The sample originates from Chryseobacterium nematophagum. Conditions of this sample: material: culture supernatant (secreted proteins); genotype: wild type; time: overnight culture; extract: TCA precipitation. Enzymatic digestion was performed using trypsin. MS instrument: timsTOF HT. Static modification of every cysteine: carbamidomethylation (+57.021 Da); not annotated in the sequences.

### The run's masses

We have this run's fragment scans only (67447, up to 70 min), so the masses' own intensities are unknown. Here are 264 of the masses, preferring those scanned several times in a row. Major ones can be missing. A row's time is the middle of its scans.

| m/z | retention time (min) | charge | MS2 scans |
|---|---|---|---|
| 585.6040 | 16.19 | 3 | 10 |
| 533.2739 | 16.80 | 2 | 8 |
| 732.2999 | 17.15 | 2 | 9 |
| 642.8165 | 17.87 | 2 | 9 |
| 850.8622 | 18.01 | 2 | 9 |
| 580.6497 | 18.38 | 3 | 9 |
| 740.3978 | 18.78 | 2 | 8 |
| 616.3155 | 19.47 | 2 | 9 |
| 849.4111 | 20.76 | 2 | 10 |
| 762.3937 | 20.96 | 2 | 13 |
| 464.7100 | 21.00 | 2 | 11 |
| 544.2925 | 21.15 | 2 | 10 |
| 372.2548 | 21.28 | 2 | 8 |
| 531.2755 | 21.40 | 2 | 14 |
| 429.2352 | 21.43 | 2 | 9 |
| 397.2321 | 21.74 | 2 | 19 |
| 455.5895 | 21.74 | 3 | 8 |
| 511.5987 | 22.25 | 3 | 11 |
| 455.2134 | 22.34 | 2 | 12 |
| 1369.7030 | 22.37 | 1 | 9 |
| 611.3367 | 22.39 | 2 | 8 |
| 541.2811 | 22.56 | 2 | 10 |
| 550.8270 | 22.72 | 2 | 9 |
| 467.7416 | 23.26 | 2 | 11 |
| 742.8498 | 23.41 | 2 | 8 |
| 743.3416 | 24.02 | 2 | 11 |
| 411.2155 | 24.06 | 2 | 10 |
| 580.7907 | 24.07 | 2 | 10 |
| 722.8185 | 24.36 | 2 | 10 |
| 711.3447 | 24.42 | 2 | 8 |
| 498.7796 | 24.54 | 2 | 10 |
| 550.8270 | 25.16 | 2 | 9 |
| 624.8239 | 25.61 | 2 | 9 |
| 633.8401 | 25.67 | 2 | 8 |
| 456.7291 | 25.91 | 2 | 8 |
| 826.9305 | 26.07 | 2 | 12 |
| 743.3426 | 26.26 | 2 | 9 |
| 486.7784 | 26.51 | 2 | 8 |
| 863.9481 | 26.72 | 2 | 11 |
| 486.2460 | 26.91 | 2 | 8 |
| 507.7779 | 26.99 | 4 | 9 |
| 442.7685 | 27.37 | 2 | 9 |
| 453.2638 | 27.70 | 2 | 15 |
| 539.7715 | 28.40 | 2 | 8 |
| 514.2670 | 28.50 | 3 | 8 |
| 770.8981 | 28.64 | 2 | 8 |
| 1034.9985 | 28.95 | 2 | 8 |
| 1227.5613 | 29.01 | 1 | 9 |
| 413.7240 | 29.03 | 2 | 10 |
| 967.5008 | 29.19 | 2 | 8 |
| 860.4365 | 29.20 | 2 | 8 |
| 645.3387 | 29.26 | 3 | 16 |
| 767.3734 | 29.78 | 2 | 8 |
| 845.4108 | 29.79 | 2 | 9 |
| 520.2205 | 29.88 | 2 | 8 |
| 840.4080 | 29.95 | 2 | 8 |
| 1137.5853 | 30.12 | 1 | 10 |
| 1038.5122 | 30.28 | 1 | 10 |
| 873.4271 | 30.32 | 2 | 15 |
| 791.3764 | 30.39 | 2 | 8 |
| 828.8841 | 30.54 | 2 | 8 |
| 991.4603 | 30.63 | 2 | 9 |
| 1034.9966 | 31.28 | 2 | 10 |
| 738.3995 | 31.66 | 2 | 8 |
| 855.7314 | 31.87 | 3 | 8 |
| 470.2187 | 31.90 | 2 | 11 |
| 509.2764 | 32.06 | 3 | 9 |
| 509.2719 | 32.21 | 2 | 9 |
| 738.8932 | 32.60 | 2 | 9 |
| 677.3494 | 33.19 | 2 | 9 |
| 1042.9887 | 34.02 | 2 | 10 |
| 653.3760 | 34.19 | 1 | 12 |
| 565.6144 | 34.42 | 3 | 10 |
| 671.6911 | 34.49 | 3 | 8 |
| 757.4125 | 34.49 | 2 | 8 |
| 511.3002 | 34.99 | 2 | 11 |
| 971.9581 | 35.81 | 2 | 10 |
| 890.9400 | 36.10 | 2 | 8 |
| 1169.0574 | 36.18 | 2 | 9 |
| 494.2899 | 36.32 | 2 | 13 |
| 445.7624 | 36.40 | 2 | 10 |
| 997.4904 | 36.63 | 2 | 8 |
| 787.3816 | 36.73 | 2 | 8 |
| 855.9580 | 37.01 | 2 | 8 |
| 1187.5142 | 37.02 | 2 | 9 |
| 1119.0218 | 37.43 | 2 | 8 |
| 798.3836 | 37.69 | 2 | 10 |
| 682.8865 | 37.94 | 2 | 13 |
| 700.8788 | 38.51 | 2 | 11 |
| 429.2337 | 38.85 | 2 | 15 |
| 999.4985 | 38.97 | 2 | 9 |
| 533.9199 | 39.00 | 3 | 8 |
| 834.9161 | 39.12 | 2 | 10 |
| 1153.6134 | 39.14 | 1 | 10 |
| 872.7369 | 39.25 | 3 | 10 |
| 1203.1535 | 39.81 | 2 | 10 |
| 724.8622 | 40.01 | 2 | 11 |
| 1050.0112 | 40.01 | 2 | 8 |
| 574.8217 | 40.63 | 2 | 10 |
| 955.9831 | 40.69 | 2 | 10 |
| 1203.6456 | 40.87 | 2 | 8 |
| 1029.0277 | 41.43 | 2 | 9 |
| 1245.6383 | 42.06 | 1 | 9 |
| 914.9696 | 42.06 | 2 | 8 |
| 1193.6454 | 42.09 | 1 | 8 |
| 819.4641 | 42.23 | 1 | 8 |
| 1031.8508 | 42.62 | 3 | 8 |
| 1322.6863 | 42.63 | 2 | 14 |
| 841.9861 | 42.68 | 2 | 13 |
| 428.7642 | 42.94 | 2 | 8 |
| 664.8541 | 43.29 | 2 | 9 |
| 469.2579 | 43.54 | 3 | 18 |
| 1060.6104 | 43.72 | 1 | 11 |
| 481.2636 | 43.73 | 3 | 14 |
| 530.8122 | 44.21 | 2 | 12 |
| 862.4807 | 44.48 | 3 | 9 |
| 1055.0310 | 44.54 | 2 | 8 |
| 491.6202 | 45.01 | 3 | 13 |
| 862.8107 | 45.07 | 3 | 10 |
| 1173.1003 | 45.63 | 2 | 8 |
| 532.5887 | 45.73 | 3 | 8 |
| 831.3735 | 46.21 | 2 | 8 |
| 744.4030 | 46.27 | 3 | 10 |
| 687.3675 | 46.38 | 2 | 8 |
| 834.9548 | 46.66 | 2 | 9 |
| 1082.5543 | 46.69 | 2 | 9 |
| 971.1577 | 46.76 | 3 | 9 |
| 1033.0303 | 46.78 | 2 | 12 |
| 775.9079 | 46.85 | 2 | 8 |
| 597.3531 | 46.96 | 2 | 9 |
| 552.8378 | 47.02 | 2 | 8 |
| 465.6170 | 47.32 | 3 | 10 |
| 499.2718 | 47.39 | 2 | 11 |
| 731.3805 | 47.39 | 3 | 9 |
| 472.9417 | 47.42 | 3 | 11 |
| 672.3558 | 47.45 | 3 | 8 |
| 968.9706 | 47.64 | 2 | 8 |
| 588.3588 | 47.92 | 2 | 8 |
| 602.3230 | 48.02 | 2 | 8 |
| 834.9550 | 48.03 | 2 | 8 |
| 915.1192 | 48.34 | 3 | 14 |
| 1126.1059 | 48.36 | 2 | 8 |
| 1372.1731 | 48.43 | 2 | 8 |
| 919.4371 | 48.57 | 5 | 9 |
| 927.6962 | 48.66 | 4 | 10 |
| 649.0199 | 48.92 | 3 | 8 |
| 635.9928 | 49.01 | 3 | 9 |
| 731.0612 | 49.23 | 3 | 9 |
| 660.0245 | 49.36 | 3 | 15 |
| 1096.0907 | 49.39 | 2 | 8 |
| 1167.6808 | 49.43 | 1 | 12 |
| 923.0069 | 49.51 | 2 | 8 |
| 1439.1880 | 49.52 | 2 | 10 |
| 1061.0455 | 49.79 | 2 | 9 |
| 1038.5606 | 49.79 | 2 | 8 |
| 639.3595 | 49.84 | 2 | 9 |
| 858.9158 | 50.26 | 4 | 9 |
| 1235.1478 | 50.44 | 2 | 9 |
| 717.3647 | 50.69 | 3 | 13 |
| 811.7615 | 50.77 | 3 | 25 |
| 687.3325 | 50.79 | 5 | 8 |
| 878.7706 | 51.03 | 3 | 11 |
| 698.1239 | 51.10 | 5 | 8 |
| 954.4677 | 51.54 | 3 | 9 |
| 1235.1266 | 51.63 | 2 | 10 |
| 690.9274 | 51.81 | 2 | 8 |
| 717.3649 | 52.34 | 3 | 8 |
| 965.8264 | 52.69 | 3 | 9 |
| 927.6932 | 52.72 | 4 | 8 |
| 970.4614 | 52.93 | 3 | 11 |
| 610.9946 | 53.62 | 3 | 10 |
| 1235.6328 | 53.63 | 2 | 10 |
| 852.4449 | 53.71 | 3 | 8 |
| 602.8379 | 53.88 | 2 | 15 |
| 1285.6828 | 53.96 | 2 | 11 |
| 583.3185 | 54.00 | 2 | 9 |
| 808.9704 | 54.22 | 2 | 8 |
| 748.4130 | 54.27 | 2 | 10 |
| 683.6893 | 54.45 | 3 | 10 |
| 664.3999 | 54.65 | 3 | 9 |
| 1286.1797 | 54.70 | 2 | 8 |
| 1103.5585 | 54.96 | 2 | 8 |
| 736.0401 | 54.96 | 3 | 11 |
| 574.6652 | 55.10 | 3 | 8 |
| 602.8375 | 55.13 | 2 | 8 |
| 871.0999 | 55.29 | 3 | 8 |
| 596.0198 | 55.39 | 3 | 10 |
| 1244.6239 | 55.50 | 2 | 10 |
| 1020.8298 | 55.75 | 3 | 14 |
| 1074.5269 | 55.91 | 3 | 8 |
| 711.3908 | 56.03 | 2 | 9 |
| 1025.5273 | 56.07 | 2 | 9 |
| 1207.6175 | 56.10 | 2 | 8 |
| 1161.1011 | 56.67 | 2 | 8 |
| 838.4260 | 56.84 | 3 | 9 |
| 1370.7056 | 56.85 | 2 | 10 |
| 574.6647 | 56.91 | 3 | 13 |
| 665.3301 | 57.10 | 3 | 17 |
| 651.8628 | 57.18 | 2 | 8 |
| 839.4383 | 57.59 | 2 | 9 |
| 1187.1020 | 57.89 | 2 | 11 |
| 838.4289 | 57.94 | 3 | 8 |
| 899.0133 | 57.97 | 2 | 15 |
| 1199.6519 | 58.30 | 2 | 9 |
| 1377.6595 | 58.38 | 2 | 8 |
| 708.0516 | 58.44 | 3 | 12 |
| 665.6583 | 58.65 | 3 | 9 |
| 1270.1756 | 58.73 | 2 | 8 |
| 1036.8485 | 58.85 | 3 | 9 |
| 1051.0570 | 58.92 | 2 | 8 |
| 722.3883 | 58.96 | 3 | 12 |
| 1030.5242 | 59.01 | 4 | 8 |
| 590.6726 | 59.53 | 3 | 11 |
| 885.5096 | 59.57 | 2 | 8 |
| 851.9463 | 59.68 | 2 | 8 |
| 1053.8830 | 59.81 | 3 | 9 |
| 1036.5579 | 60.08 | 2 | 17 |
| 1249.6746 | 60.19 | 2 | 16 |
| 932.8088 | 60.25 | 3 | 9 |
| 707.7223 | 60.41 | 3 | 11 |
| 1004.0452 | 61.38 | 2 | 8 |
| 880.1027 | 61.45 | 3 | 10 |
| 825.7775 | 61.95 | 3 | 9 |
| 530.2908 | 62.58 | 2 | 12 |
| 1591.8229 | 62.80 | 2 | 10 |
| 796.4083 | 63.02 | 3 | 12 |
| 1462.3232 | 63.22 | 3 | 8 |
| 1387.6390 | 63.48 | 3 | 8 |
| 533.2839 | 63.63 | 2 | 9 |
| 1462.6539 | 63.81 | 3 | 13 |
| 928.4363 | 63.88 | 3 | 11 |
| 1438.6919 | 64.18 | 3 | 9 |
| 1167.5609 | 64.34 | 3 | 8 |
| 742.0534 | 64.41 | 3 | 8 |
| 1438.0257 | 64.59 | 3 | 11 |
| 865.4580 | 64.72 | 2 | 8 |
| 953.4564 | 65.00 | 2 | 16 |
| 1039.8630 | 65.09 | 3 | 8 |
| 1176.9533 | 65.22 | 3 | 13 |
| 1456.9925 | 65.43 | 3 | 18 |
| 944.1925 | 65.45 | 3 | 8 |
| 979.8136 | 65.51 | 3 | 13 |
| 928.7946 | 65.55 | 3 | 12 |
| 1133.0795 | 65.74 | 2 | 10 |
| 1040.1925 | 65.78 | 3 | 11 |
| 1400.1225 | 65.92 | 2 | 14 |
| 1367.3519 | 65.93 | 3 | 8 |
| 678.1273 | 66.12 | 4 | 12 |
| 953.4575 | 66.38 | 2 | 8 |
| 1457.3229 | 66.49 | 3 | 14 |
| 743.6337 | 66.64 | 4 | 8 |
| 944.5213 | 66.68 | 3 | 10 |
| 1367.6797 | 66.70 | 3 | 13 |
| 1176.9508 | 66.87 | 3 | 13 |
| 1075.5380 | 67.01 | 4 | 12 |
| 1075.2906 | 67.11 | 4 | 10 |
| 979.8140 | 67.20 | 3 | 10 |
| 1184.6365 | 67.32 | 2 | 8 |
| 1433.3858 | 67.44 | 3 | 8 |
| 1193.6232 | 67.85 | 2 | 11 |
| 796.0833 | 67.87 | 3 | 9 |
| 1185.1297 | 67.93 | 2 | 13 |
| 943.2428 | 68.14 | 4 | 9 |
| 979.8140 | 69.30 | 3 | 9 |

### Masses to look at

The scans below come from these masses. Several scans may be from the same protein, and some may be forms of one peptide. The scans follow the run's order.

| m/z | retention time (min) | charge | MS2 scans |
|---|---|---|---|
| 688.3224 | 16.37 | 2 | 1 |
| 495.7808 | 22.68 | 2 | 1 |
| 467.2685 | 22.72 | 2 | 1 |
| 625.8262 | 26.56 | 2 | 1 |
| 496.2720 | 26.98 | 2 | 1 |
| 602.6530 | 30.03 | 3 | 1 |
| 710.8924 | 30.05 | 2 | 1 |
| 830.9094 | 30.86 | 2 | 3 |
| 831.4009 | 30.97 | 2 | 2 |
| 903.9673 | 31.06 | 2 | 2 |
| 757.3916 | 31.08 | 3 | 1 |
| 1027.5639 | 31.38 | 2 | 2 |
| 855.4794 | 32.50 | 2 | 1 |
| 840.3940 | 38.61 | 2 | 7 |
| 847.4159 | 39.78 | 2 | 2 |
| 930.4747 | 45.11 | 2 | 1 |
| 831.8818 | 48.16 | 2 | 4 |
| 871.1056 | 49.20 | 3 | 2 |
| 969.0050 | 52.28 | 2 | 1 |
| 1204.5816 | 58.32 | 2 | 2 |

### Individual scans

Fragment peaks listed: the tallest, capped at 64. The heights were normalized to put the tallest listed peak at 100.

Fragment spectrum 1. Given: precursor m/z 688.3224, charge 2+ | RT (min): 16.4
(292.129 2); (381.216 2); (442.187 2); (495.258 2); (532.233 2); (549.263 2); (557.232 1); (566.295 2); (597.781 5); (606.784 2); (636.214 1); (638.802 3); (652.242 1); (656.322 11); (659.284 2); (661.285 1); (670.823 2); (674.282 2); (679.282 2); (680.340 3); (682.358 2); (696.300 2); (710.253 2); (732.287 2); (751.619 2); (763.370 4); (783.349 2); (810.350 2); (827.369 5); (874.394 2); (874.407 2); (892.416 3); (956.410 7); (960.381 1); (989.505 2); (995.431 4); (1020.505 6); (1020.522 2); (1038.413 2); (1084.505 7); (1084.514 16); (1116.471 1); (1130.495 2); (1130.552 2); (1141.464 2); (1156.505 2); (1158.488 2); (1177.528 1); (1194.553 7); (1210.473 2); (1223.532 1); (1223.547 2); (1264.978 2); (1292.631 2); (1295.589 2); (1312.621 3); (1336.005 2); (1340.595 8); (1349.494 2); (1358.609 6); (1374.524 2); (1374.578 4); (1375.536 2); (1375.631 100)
Matched peaks:
292.129,b2
381.216,y3
495.258,y4
532.233,b4-17
549.263,b4
566.295,y5
597.781,y10-18(2+)
606.784,y10(2+)
656.322,prec-64(2+)
679.282,b5-17
680.340,y6
696.300,b5
763.370,y7-64
810.350,b6
827.369,y7
892.416,y8-64
956.410,y8
995.431,b8
1020.505,y9-64
1084.505,y9
1130.495,a9
1141.464,b9-17
1158.488,b9
1194.553,y10-18
1375.631,prec
Proposed peptide: YQKEM(+15.99)NANYAK
Conf.: 0.99
From: Teneurin-like YD-shell domain-containing protein (D1632_10710, A0A3M7LBY0)

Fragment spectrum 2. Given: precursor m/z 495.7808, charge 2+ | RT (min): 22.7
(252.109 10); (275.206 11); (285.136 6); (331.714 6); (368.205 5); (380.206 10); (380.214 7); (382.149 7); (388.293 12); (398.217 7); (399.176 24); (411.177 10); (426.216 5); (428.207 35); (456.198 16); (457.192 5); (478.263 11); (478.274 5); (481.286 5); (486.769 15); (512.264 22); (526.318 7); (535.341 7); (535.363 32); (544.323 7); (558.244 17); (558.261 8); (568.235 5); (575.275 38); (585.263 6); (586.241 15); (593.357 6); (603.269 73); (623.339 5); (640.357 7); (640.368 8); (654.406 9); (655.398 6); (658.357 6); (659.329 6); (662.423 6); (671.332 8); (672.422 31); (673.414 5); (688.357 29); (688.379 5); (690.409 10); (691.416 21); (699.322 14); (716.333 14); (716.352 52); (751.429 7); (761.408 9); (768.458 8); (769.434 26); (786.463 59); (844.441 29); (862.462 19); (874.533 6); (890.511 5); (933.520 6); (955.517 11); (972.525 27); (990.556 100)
Matched peaks:
275.206,y2
388.293,y3
398.217,int. HFL
399.176,int. FNH
428.207,a4
456.198,b4
486.769,prec-18(2+)
512.264,int. NHFL
526.318,int. HFLK
535.363,y4
575.275,a5
585.263,b5-18
586.241,b5-17
603.269,b5
655.398,y5-17
672.422,y5
688.357,a6
699.322,b6-17
716.352,b6
769.434,y6-17
786.463,y6
844.441,b7
933.520,y7
990.556,prec
Proposed peptide: GFNHFLKK
Conf.: 0.99
From: Teneurin-like YD-shell domain-containing protein (D1632_10710, A0A3M7LBY0)

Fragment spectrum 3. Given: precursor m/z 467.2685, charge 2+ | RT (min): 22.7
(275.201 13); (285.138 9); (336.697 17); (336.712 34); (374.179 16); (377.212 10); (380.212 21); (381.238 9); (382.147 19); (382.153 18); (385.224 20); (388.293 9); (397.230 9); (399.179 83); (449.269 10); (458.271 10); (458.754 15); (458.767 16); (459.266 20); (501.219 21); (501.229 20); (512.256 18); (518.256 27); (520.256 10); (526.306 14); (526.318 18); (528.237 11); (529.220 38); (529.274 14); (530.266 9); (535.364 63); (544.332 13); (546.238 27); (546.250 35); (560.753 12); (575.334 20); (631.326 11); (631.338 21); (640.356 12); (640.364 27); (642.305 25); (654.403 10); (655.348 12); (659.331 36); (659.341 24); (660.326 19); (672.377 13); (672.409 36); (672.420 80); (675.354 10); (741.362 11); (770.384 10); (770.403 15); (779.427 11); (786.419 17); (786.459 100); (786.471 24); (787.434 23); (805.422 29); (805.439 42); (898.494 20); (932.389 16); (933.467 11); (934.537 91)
Against scan 2, this peptide measures about 57.02 Da lighter. Recurring here: that scan's y3, y4, y5 and y6. Shifted by that mass: scan 2's b4 to 399.179 (b3 here), b5 to 546.250 (b4 here), b6 to 659.331 (b5 here), b7 to 787.434 (b6 here).
Matched peaks:
285.138,int. HF
336.712,y5(2+)
382.153,b3-17
385.224,y6-17(2+)
388.293,y3
399.179,b3
458.271,prec-18(2+)
458.754,prec-17(2+)
518.256,a4
526.318,int. HFLK
528.237,b4-18
529.220,b4-17
535.364,y4
546.250,b4
631.338,a5
642.305,b5-17
659.331,b5
672.420,y5
770.403,b6-17
786.459,y6
787.434,b6
Proposed peptide: FNHFLKK
Conf.: 0.99
From: Teneurin-like YD-shell domain-containing protein (D1632_10710, A0A3M7LBY0)

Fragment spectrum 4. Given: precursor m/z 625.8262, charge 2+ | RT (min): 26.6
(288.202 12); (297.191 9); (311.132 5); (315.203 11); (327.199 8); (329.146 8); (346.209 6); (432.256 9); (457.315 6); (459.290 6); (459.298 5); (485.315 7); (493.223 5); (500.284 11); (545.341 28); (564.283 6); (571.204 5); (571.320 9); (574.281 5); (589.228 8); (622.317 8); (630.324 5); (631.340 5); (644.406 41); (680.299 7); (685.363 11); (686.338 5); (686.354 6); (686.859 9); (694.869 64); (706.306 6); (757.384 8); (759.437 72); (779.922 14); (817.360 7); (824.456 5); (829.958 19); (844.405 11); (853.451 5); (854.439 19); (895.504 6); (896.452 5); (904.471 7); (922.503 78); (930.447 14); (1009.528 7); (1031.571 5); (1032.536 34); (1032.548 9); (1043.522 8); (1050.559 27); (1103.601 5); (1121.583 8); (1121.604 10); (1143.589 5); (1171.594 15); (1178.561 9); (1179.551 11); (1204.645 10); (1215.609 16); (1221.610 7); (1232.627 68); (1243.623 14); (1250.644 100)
Matched peaks:
311.132,b3-18
329.146,b3
432.256,y3
545.341,y4
589.228,b5-18
644.406,y5
706.306,b6
759.437,y6
922.503,y7
1032.548,y8-18
1050.559,y8
1121.604,y9
1250.644,prec
Proposed peptide: EAQYDVLERK
Conf.: 0.99
From: Teneurin-like YD-shell domain-containing protein (D1632_10710, A0A3M7LBY0)
Probable co-eluting peptide: SKVAVPSTAHADHLIQAK (3+), giving b3 315.203, y3 346.209, y4 459.290, y8 895.504, y10 1103.601, y11 1204.645

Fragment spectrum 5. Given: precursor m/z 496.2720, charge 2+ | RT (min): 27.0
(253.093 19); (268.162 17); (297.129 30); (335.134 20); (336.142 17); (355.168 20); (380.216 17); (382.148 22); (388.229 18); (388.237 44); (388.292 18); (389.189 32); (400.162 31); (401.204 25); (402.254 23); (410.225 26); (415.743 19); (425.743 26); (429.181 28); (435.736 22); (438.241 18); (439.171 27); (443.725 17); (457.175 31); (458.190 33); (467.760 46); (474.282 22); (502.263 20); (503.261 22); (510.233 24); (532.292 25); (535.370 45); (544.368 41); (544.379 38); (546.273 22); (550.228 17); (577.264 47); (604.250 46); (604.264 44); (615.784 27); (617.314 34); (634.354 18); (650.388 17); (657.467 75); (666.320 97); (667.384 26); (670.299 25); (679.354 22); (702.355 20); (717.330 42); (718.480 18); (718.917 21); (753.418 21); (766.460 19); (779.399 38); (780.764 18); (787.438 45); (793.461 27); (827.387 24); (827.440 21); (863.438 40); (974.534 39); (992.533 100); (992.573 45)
Against scan 2, the neutral mass is about 0.98 Da heavier. The peaks in common include that scan's y3 and y4. Moved by the same mass: scan 2's b4 to 457.175, b5 to 604.250, b6 to 717.330, y6 to 787.438.
Matched peaks:
388.292,y3
439.171,b4-18
457.175,b4
467.760,y7(2+)
535.370,y4
604.250,b5
717.330,b6
787.438,y6
Proposed peptide: GFN(+0.98)HFLKK
Conf.: 0.95
From: Teneurin-like YD-shell domain-containing protein (D1632_10710, A0A3M7LBY0)

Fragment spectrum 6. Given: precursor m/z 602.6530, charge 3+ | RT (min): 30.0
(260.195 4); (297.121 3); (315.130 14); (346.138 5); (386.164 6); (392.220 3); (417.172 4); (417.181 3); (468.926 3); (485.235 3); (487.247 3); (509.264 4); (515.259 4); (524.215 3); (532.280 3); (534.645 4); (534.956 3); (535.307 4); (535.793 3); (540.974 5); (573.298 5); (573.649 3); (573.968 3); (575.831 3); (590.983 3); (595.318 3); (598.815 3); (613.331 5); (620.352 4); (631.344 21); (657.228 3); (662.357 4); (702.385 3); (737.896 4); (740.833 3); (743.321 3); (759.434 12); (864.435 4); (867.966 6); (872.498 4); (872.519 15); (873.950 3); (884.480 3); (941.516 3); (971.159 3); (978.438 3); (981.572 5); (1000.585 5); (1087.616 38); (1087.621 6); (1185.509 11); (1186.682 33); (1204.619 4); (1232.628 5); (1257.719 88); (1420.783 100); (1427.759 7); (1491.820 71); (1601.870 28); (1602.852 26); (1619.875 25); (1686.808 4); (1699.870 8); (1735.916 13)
Matched peaks:
260.195,y2
297.121,b3-18
315.130,b3
386.164,b4
485.235,int. QENI
535.307,y9-18(2+)
535.793,y9-17(2+)
613.331,y5-18
620.352,y11-18(2+)
631.344,y5
702.385,y12-17(2+)
737.896,y13-17(2+)
759.434,y6
867.966,y15(2+)
872.519,y7
1000.585,y8
1087.616,y9
1186.682,y10
1257.719,y11
1420.783,y12
1491.820,y13
1601.870,y14-18
1602.852,y14-17
1619.875,y14
Proposed peptide: ADQAYAVSQLKQENIK
Conf.: 0.99
From: Teneurin-like YD-shell domain-containing protein (D1632_10710, A0A3M7LBY0)

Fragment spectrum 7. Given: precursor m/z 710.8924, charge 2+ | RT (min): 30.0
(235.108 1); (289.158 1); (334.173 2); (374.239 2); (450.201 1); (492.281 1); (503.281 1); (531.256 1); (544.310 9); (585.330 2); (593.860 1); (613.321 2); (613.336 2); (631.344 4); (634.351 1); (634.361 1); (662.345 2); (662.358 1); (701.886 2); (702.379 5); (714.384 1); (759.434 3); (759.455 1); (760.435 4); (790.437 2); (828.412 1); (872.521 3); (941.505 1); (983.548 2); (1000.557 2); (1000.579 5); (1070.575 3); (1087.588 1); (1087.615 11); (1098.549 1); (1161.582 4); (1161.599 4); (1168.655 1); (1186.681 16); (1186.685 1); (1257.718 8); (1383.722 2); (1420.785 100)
Compared with scan 6, the neutral mass is about 385.17 Da lighter. Shared peaks include scan 6's y5, y6, y7, y8, y9, y10 and y11.
Matched peaks:
235.108,b2
334.173,b3
374.239,y3
492.281,y8-17(2+)
503.281,y4
531.256,b5-18
544.310,y9(2+)
585.330,y10-17(2+)
613.336,y5-18
631.344,y5
662.345,b6
701.886,prec-18(2+)
702.379,prec-17(2+)
759.434,y6
790.437,b7
872.521,y7
983.548,y8-17
1000.579,y8
1070.575,y9-17
1087.615,y9
1161.582,b10
1168.655,y10-18
1186.681,y10
1257.718,y11
1420.785,prec
Proposed peptide: YAVSQLKQENIK
Conf.: 0.99
From: Teneurin-like YD-shell domain-containing protein (D1632_10710, A0A3M7LBY0)

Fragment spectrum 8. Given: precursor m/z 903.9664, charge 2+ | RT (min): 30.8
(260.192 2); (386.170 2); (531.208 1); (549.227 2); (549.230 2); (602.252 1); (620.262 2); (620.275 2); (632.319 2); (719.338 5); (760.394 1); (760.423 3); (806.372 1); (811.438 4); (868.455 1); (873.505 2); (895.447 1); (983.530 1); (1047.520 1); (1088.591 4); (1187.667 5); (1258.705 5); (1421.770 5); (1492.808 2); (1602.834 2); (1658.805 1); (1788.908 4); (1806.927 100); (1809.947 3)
Relative to scan 6, this peptide measures about 0.98 Da heavier. Recurring here: that scan's b4 and y2. Shifted by that mass: that scan's y5 to 632.319, y6 to 760.423, y7 to 873.505, y9 to 1088.591, y10 to 1187.667.
Matched peaks:
260.192,y2
386.170,b4
549.230,b5
602.252,b6-18
620.262,b6
632.319,y5
719.338,b7
760.423,y6
806.372,b8
868.455,y15(2+)
873.505,y7
895.447,prec-17(2+)
1047.520,b10
1088.591,y9
1187.667,y10
1258.705,y11
1421.770,y12
1492.808,y13
1602.834,y14-18
1806.927,prec
Proposed peptide: ADQAYAVSQLKQ(+0.98)ENIK
Conf.: 0.55
Next best: ADQAYAVSQLKQEN(+0.98)IK (0.45)
These differ only in where the modification sits.
From: Teneurin-like YD-shell domain-containing protein (D1632_10710, A0A3M7LBY0)

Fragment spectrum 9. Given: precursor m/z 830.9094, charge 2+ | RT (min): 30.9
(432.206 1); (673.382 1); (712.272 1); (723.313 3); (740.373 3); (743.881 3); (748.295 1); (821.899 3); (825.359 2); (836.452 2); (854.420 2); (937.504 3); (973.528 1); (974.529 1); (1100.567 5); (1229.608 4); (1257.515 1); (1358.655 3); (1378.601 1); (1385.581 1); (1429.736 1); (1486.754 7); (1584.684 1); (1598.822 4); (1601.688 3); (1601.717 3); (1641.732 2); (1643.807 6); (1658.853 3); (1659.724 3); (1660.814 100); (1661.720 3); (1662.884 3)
Matched peaks:
432.206,b4
673.382,y6
743.881,y12(2+)
821.899,prec-18(2+)
825.359,b7
836.452,y7
937.504,y8
1100.567,y9
1229.608,y10
1358.655,y11
1486.754,y12
1660.814,prec
Proposed peptide: SSKEEYTYENGLLK
Conf.: 0.99
From: Teneurin-like YD-shell domain-containing protein (D1632_10710, A0A3M7LBY0)

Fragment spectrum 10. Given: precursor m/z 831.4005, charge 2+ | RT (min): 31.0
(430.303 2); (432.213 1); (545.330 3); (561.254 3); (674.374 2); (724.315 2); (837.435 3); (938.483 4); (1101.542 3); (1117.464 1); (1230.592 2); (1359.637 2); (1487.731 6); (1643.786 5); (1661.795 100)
Against scan 9, this peptide measures about 0.98 Da heavier. The peaks in common include that scan's b4. Moved by the same mass: that scan's y6 to 674.374, y7 to 837.435, y8 to 938.483, y9 to 1101.542, y10 to 1230.592.
Matched peaks:
430.303,y4
432.213,b4
545.330,y5
561.254,b5
674.374,y6
724.315,b6
837.435,y7
938.483,y8
1101.542,y9
1117.464,b9
1230.592,y10
1359.637,y11
1487.731,y12
1661.795,prec
Proposed peptide: SSKEEYTYEN(+0.98)GLLK
Conf.: 0.99
From: Teneurin-like YD-shell domain-containing protein (D1632_10710, A0A3M7LBY0)

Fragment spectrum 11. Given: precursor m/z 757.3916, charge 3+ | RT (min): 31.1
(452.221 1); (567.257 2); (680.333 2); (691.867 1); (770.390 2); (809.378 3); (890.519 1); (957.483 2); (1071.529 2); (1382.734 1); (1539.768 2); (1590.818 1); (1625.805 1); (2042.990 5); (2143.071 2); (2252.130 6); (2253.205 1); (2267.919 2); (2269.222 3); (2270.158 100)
Matched peaks:
452.221,y4
567.257,y5
680.333,y6
770.390,y14(2+)
809.378,y7
957.483,y18(2+)
1071.529,y20(2+)
1539.768,y14
1590.818,b15
2042.990,y19
2270.158,prec
Proposed peptide: KVETSVSGLTTTEKELN(+0.98)GYGR
Conf.: 0.90
From: Teneurin-like YD-shell domain-containing protein (D1632_10710, A0A3M7LBY0)

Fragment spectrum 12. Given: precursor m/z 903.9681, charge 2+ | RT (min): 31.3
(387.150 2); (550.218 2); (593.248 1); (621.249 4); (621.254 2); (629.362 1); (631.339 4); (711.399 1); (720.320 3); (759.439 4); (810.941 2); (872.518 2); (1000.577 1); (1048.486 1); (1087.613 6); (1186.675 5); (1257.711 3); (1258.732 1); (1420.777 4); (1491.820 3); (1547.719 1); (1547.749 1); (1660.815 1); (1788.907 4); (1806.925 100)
Relative to scan 6, this peptide measures about 0.98 Da heavier. Recurring here: scan 6's y6, y7, y8, y9, y10, y11, y12 and y13. Shifted by that mass: that scan's b4 to 387.150.
Matched peaks:
387.150,b4
550.218,b5
621.254,b6
629.362,y11(2+)
631.339,y5
720.320,b7
759.439,y6
810.941,y14(2+)
872.518,y7
1000.577,y8
1048.486,b10
1087.613,y9
1186.675,y10
1257.711,y11
1420.777,y12
1491.820,y13
1547.719,b14
1660.815,b15
1806.925,prec
Proposed peptide: ADQ(+0.98)AYAVSQLKQENIK
Conf.: 0.98
From: Teneurin-like YD-shell domain-containing protein (D1632_10710, A0A3M7LBY0)

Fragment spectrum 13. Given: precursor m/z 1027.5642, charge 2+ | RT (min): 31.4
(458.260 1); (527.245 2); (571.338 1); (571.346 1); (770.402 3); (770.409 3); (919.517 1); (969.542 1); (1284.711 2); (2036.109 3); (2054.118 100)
Matched peaks:
458.260,b4
571.346,b5
770.402,y7
919.517,y18(2+)
969.542,b10
1284.711,b13
2054.118,prec
Proposed peptide: TDKLIGGNAVTTIPDADKPK
Conf.: 0.90
From: Teneurin-like YD-shell domain-containing protein (D1632_10710, A0A3M7LBY0)

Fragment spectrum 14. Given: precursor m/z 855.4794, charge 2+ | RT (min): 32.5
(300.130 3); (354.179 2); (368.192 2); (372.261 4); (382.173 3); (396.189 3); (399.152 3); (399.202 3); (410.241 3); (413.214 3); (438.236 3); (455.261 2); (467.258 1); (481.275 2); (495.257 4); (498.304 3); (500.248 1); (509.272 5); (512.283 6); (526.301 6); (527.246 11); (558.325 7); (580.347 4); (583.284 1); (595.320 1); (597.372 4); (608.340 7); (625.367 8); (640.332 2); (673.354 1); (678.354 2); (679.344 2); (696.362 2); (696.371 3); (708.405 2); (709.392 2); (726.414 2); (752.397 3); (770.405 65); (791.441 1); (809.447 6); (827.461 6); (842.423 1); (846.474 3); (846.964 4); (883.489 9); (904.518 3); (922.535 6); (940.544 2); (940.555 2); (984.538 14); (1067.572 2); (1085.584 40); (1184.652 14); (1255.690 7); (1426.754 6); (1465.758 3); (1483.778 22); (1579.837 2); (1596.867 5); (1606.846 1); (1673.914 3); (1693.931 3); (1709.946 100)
Against scan 13, the neutral mass is about 344.17 Da lighter. The peaks in common include scan 13's y7. Moved by the same mass: that scan's b10 to 625.367 (b7 here), b13 to 940.544 (b10 here).
Matched peaks:
300.130,int. GGNA
372.261,y3
399.152,int. PDAD
438.236,b5-17
455.261,b5
498.304,a6
509.272,b6-17
526.301,b6
527.246,int. PDADK
558.325,y5
597.372,a7
608.340,b7-17
625.367,b7
673.354,y6
708.405,b8-18
709.392,b8-17
726.414,b8
752.397,y7-18
770.405,y7
809.447,b9-18
827.461,b9
846.474,prec-18(2+)
846.964,prec-17(2+)
883.489,y8
922.535,b10-18
940.544,b10
984.538,y9
1067.572,y10-18
1085.584,y10
1184.652,y11
1255.690,y12
1426.754,y14
1465.758,y15-18
1483.778,y15
1579.837,y16-17
1596.867,y16
1709.946,prec
Proposed peptide: LIGGNAVTTIPDADKPK
Conf.: 0.99
From: Teneurin-like YD-shell domain-containing protein (D1632_10710, A0A3M7LBY0)

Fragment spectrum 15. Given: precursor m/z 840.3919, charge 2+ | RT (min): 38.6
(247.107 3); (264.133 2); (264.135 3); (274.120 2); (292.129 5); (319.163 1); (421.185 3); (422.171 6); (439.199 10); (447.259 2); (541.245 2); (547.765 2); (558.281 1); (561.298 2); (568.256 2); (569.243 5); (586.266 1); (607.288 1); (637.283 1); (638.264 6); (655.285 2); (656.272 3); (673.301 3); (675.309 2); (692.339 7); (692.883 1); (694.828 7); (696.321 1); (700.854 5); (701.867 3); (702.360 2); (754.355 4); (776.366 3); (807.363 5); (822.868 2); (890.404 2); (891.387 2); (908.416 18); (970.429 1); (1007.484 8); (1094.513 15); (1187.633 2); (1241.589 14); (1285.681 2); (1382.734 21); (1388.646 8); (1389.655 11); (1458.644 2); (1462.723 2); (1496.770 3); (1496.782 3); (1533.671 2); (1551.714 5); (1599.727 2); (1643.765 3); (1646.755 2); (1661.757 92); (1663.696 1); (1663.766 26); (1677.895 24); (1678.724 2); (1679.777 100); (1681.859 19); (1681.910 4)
Matched peaks:
264.135,a2
274.120,b2-18
292.129,b2
319.163,y3
421.185,b3-18
422.171,b3-17
439.199,b3
447.259,y4
547.765,y10(2+)
561.298,y5
568.256,b4-18
569.243,b4-17
586.266,b4
655.285,b5-18
656.272,b5-17
673.301,b5
675.309,y6-17
692.339,y6
694.828,y12(2+)
754.355,b6-18
776.366,y13(2+)
807.363,y7
890.404,y8-18
891.387,y8-17
908.416,y8
970.429,b8-18
1007.484,y9
1094.513,y10
1241.589,y11
1388.646,y12
1389.655,y12 13C
1458.644,b12-18
1533.671,b13
1551.714,y13
1679.777,prec
Proposed peptide: QYFFSVTDMNKDGK
Conf.: 0.99
From: Teneurin-like YD-shell domain-containing protein (D1632_10710, A0A3M7LBY0)

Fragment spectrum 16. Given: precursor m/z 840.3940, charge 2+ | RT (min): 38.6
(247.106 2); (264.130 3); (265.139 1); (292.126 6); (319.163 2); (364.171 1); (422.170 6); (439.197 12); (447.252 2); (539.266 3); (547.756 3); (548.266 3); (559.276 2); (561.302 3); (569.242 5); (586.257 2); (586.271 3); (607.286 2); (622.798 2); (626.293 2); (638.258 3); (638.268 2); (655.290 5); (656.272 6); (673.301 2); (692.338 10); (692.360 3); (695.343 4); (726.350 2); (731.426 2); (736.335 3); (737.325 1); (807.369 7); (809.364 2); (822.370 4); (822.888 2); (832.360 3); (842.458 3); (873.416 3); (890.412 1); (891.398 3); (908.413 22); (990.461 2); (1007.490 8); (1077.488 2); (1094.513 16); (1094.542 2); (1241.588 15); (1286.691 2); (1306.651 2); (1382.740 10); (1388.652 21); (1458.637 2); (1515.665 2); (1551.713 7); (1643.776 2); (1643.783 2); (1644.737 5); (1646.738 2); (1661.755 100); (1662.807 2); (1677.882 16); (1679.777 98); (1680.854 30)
Same precursor as scan 15 and at about the same time. The peaks in common include scan 15's y7, y8, y9, y10, y10(2+), y11, y12 and y13.
Matched peaks:
264.130,a2
292.126,b2
319.163,y3
422.170,b3-17
439.197,b3
447.252,y4
547.756,y10(2+)
561.302,y5
569.242,b4-17
586.271,b4
655.290,b5-18
656.272,b5-17
673.301,b5
692.338,y6
807.369,y7
873.416,b7
890.412,y8-18
891.398,y8-17
908.413,y8
990.461,y9-17
1007.490,y9
1077.488,y10-17
1094.513,y10
1241.588,y11
1388.652,y12
1458.637,b12-18
1515.665,b13-18
1551.713,y13
1679.777,prec
Proposed peptide: QYFFSVTDMNKDGK
Conf.: 0.99
From: Teneurin-like YD-shell domain-containing protein (D1632_10710, A0A3M7LBY0)

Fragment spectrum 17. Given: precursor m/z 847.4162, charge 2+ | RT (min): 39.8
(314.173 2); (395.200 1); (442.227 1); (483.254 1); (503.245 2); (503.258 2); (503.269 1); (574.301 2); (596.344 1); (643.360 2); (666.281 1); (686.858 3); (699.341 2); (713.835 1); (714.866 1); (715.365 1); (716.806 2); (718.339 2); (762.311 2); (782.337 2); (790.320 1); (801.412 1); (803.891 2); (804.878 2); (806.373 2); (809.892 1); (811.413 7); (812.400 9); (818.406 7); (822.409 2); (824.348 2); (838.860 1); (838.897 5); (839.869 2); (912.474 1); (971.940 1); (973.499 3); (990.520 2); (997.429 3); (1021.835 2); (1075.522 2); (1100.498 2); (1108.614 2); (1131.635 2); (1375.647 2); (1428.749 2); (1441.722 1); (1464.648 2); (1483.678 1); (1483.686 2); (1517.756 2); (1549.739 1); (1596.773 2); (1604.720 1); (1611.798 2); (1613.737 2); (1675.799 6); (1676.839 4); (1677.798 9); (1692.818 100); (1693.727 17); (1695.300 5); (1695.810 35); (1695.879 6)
Matched peaks:
483.254,b5
596.344,b6
713.835,y12(2+)
782.337,y6
838.897,prec-17(2+)
912.474,b9
997.429,y8
1075.522,b10
1483.678,y13
1596.773,y14
Proposed peptide: PIGNTLTNTYDNWGK
Conf.: 0.85
From: Teneurin-like YD-shell domain-containing protein (D1632_10710, A0A3M7LBY0)

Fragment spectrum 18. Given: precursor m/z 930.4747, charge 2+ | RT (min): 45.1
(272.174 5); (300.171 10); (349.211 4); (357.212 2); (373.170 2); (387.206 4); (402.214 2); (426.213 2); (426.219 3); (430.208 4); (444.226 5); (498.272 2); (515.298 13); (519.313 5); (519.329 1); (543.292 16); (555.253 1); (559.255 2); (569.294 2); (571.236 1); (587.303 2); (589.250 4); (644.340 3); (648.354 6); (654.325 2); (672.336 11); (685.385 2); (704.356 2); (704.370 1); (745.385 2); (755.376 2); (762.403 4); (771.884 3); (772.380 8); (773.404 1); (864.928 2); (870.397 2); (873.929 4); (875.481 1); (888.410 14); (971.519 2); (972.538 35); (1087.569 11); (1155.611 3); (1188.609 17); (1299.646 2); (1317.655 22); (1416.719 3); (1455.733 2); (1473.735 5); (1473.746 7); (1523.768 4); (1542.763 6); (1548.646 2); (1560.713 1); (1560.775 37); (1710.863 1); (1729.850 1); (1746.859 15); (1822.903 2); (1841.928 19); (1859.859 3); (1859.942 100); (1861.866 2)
Matched peaks:
272.174,a2
300.171,b2
349.211,y3
373.170,int. SGVE
387.206,b3
426.213,b4-18
430.208,int. WSGV
444.226,b4
515.298,a5
519.313,y5
543.292,b5
644.340,a6
648.354,y6
654.325,b6-18
672.336,b6
755.376,b7-18
762.403,y7
771.884,y15-18(2+)
772.380,y15-17(2+)
864.928,y16-18(2+)
870.397,b8-18
873.929,y16(2+)
875.481,y8
888.410,b8
972.538,y9
1087.569,y10
1188.609,y11
1299.646,y12-18
1317.655,y12
1416.719,y13
1455.733,y14-18
1473.746,y14
1542.763,y15-18
1560.775,y15
1729.850,y16-17
1746.859,y16
1859.942,prec
Proposed peptide: IWSGVETDPLNEGLTTK
Conf.: 0.99
From: Teneurin-like YD-shell domain-containing protein (D1632_10710, A0A3M7LBY0)

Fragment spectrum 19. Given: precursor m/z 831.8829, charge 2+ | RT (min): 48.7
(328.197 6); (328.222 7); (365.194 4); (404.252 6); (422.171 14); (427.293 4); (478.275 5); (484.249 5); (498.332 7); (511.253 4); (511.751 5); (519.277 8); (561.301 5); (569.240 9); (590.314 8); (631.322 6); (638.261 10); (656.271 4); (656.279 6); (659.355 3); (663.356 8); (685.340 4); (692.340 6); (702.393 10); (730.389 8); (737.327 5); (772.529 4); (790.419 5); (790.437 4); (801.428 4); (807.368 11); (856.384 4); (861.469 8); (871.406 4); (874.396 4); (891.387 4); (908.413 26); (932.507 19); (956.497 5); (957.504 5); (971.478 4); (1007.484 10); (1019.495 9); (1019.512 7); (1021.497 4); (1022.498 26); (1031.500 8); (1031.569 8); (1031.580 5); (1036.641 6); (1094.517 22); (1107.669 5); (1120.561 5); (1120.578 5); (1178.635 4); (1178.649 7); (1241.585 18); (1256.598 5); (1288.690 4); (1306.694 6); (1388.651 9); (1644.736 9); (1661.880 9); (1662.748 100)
Compared with scan 15, the neutral mass is about 17.02 Da lighter. The peaks in common include scan 15's y5, y6, y7, y8, y9, y10, y11 and y12. Moved by the same mass: that scan's b3 to 422.171, b4 to 569.240, b5 to 656.271.
Matched peaks:
422.171,b3
561.301,y5
569.240,b4
638.261,b5-18
656.271,b5
692.340,y6
737.327,b6-18
807.368,y7
856.384,b7
891.387,y8-17
908.413,y8
1007.484,y9
1094.517,y10
1241.585,y11
1388.651,y12
1662.748,prec
Proposed peptide: (-17.03)-QYFFSVTDMNKDGK
Conf.: 0.99
From: Teneurin-like YD-shell domain-containing protein (D1632_10710, A0A3M7LBY0)
Probable co-eluting peptide: VQHIANPPADGSSIAYTLVKVVSK (3+), giving b3 365.194, b4 478.275, b6 663.356, y7 772.529, y9 1036.641

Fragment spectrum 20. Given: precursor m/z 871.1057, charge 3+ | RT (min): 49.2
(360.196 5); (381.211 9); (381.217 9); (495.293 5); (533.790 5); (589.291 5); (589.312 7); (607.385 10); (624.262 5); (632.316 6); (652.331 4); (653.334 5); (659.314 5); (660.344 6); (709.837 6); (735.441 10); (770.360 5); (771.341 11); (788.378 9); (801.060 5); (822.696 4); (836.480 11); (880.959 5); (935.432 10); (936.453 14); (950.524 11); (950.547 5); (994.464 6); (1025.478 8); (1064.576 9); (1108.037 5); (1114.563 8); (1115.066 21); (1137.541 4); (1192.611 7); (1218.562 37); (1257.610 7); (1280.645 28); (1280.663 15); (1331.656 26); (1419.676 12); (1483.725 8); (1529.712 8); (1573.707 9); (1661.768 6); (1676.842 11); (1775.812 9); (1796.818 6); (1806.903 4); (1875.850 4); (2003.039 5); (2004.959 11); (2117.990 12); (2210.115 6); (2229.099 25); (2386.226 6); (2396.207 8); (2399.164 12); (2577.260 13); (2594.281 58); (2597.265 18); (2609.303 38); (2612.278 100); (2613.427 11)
Matched peaks:
381.211,y3
607.385,y5
632.316,y11-17(2+)
709.837,b13(2+)
735.441,y6
770.360,b7-18
771.341,b7-17
788.378,b7
836.480,y7
935.432,b8
950.524,y8
994.464,b18-17(2+)
1064.576,y9
1218.562,b11
1280.645,y11
1331.656,b12
1529.712,b14-18
1661.768,b15
1676.842,y15
1775.812,b16
1806.903,y16-17
2117.990,b19
2396.207,y21
Proposed peptide: TNDESKIFPADISENNTQLLSFK
Conf.: 0.99
From: Teneurin-like YD-shell domain-containing protein (D1632_10710, A0A3M7LBY0)

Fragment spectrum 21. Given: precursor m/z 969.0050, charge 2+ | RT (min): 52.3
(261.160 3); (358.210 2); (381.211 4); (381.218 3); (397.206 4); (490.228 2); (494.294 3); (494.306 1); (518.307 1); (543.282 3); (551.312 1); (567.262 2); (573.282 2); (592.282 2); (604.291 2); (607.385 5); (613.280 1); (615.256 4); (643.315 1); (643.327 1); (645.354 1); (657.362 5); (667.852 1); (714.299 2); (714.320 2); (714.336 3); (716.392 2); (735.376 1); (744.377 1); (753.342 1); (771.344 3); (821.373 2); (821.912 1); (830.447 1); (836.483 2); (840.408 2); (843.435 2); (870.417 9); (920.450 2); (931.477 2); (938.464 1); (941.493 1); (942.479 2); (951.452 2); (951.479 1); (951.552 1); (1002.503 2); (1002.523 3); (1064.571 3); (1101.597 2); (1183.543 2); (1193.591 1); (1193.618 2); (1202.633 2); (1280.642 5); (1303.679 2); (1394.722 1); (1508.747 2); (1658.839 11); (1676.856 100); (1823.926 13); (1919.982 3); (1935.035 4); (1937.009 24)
Against scan 20, this peptide measures about 674.30 Da lighter. Shared peaks include scan 20's y3, y5, y7, y9, y11 and y15. Moved by the same mass: that scan's b12 to 657.362 (b6 here).
Matched peaks:
261.160,b2
358.210,b3
381.211,y3
397.206,int. PADI
494.294,y4
607.385,y5
613.280,int. PADISE
657.362,b6
836.483,y7
1064.571,y9
1193.618,y10
1280.642,y11
1508.747,y13
1658.839,y15-18
1676.856,y15
1823.926,y16
1937.009,prec
Proposed peptide: IFPADISENNTQLLSFK
Conf.: 0.99
From: Teneurin-like YD-shell domain-containing protein (D1632_10710, A0A3M7LBY0)

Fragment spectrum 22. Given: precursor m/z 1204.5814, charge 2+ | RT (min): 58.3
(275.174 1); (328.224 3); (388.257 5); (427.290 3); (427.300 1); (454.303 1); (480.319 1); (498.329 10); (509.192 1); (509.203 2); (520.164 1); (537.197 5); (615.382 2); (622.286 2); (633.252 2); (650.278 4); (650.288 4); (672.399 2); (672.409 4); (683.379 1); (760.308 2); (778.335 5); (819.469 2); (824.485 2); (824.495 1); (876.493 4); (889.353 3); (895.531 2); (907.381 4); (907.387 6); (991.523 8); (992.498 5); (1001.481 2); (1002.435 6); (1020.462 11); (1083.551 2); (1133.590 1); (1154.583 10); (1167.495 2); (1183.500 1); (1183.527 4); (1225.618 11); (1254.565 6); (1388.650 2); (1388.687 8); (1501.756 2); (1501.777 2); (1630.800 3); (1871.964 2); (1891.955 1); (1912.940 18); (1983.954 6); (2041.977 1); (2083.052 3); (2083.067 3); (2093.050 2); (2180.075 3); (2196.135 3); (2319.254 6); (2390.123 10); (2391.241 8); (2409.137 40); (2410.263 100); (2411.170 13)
Matched peaks:
275.174,y2
388.257,y3
509.203,a5
520.164,b5-17
537.197,b5
615.382,y5
622.286,a6
633.252,b6-17
650.278,b6
672.409,y6
778.335,b7
819.469,y7
876.493,y8
907.381,b8
991.523,y9
1020.462,b9
1154.583,y10
1183.527,b10
1225.618,y11
1254.565,b11
1388.687,y12
1501.777,y13
1630.800,y14
1871.964,y16
Proposed peptide: DNSGYLQEIYAYDGFGNIIQK
Conf.: 0.99
From: Teneurin-like YD-shell domain-containing protein (D1632_10710, A0A3M7LBY0)

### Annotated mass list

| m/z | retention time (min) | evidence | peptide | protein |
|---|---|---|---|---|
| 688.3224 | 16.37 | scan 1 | YQKEM(+15.99)NANYAK | Teneurin-like YD-shell domain-containing protein (A0A3M7LBY0) |
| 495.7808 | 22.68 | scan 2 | GFNHFLKK | Teneurin-like YD-shell domain-containing protein (A0A3M7LBY0) |
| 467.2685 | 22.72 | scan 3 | FNHFLKK | Teneurin-like YD-shell domain-containing protein (A0A3M7LBY0) |
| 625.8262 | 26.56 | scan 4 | EAQYDVLERK | Teneurin-like YD-shell domain-containing protein (A0A3M7LBY0) |
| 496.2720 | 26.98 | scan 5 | GFN(+0.98)HFLKK | Teneurin-like YD-shell domain-containing protein (A0A3M7LBY0) |
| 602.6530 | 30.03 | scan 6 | ADQAYAVSQLKQENIK | Teneurin-like YD-shell domain-containing protein (A0A3M7LBY0) |
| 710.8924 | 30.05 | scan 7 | YAVSQLKQENIK | Teneurin-like YD-shell domain-containing protein (A0A3M7LBY0) |
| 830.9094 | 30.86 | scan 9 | SSKEEYTYENGLLK | Teneurin-like YD-shell domain-containing protein (A0A3M7LBY0) |
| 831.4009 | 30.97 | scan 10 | SSKEEYTYEN(+0.98)GLLK | Teneurin-like YD-shell domain-containing protein (A0A3M7LBY0) |
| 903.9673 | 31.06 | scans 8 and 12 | ADQ(+0.98)AYAVSQLKQENIK | Teneurin-like YD-shell domain-containing protein (A0A3M7LBY0) |
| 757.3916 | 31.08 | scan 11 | KVETSVSGLTTTEKELN(+0.98)GYGR | Teneurin-like YD-shell domain-containing protein (A0A3M7LBY0) |
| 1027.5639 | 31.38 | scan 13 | TDKLIGGNAVTTIPDADKPK | Teneurin-like YD-shell domain-containing protein (A0A3M7LBY0) |
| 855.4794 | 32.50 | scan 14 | LIGGNAVTTIPDADKPK | Teneurin-like YD-shell domain-containing protein (A0A3M7LBY0) |
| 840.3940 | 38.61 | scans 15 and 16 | QYFFSVTDMNKDGK | Teneurin-like YD-shell domain-containing protein (A0A3M7LBY0) |
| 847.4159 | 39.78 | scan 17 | PIGNTLTNTYDNWGK | Teneurin-like YD-shell domain-containing protein (A0A3M7LBY0) |
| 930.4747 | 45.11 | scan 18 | IWSGVETDPLNEGLTTK | Teneurin-like YD-shell domain-containing protein (A0A3M7LBY0) |
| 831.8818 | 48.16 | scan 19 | (-17.03)-QYFFSVTDMNKDGK | Teneurin-like YD-shell domain-containing protein (A0A3M7LBY0) |
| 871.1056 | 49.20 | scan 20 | TNDESKIFPADISENNTQLLSFK | Teneurin-like YD-shell domain-containing protein (A0A3M7LBY0) |
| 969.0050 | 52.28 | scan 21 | IFPADISENNTQLLSFK | Teneurin-like YD-shell domain-containing protein (A0A3M7LBY0) |
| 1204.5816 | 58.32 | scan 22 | DNSGYLQEIYAYDGFGNIIQK | Teneurin-like YD-shell domain-containing protein (A0A3M7LBY0) |

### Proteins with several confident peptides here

- Scans 1, 2, 3, 4, 5, 6, 7, 8, 9, 10, 11, 12, 13, 14, 15, 16, 17, 18, 19, 20, 21 and 22: 16 peptides of Teneurin-like YD-shell domain-containing protein (D1632_10710, A0A3M7LBY0). These scans cover residues 6-13, 21-31, 35-48, 196-211, 249-265, 271-293, 299-318, 402-415, 423-443, 494-508, 571-580 and 619-639 of its 1336 residues.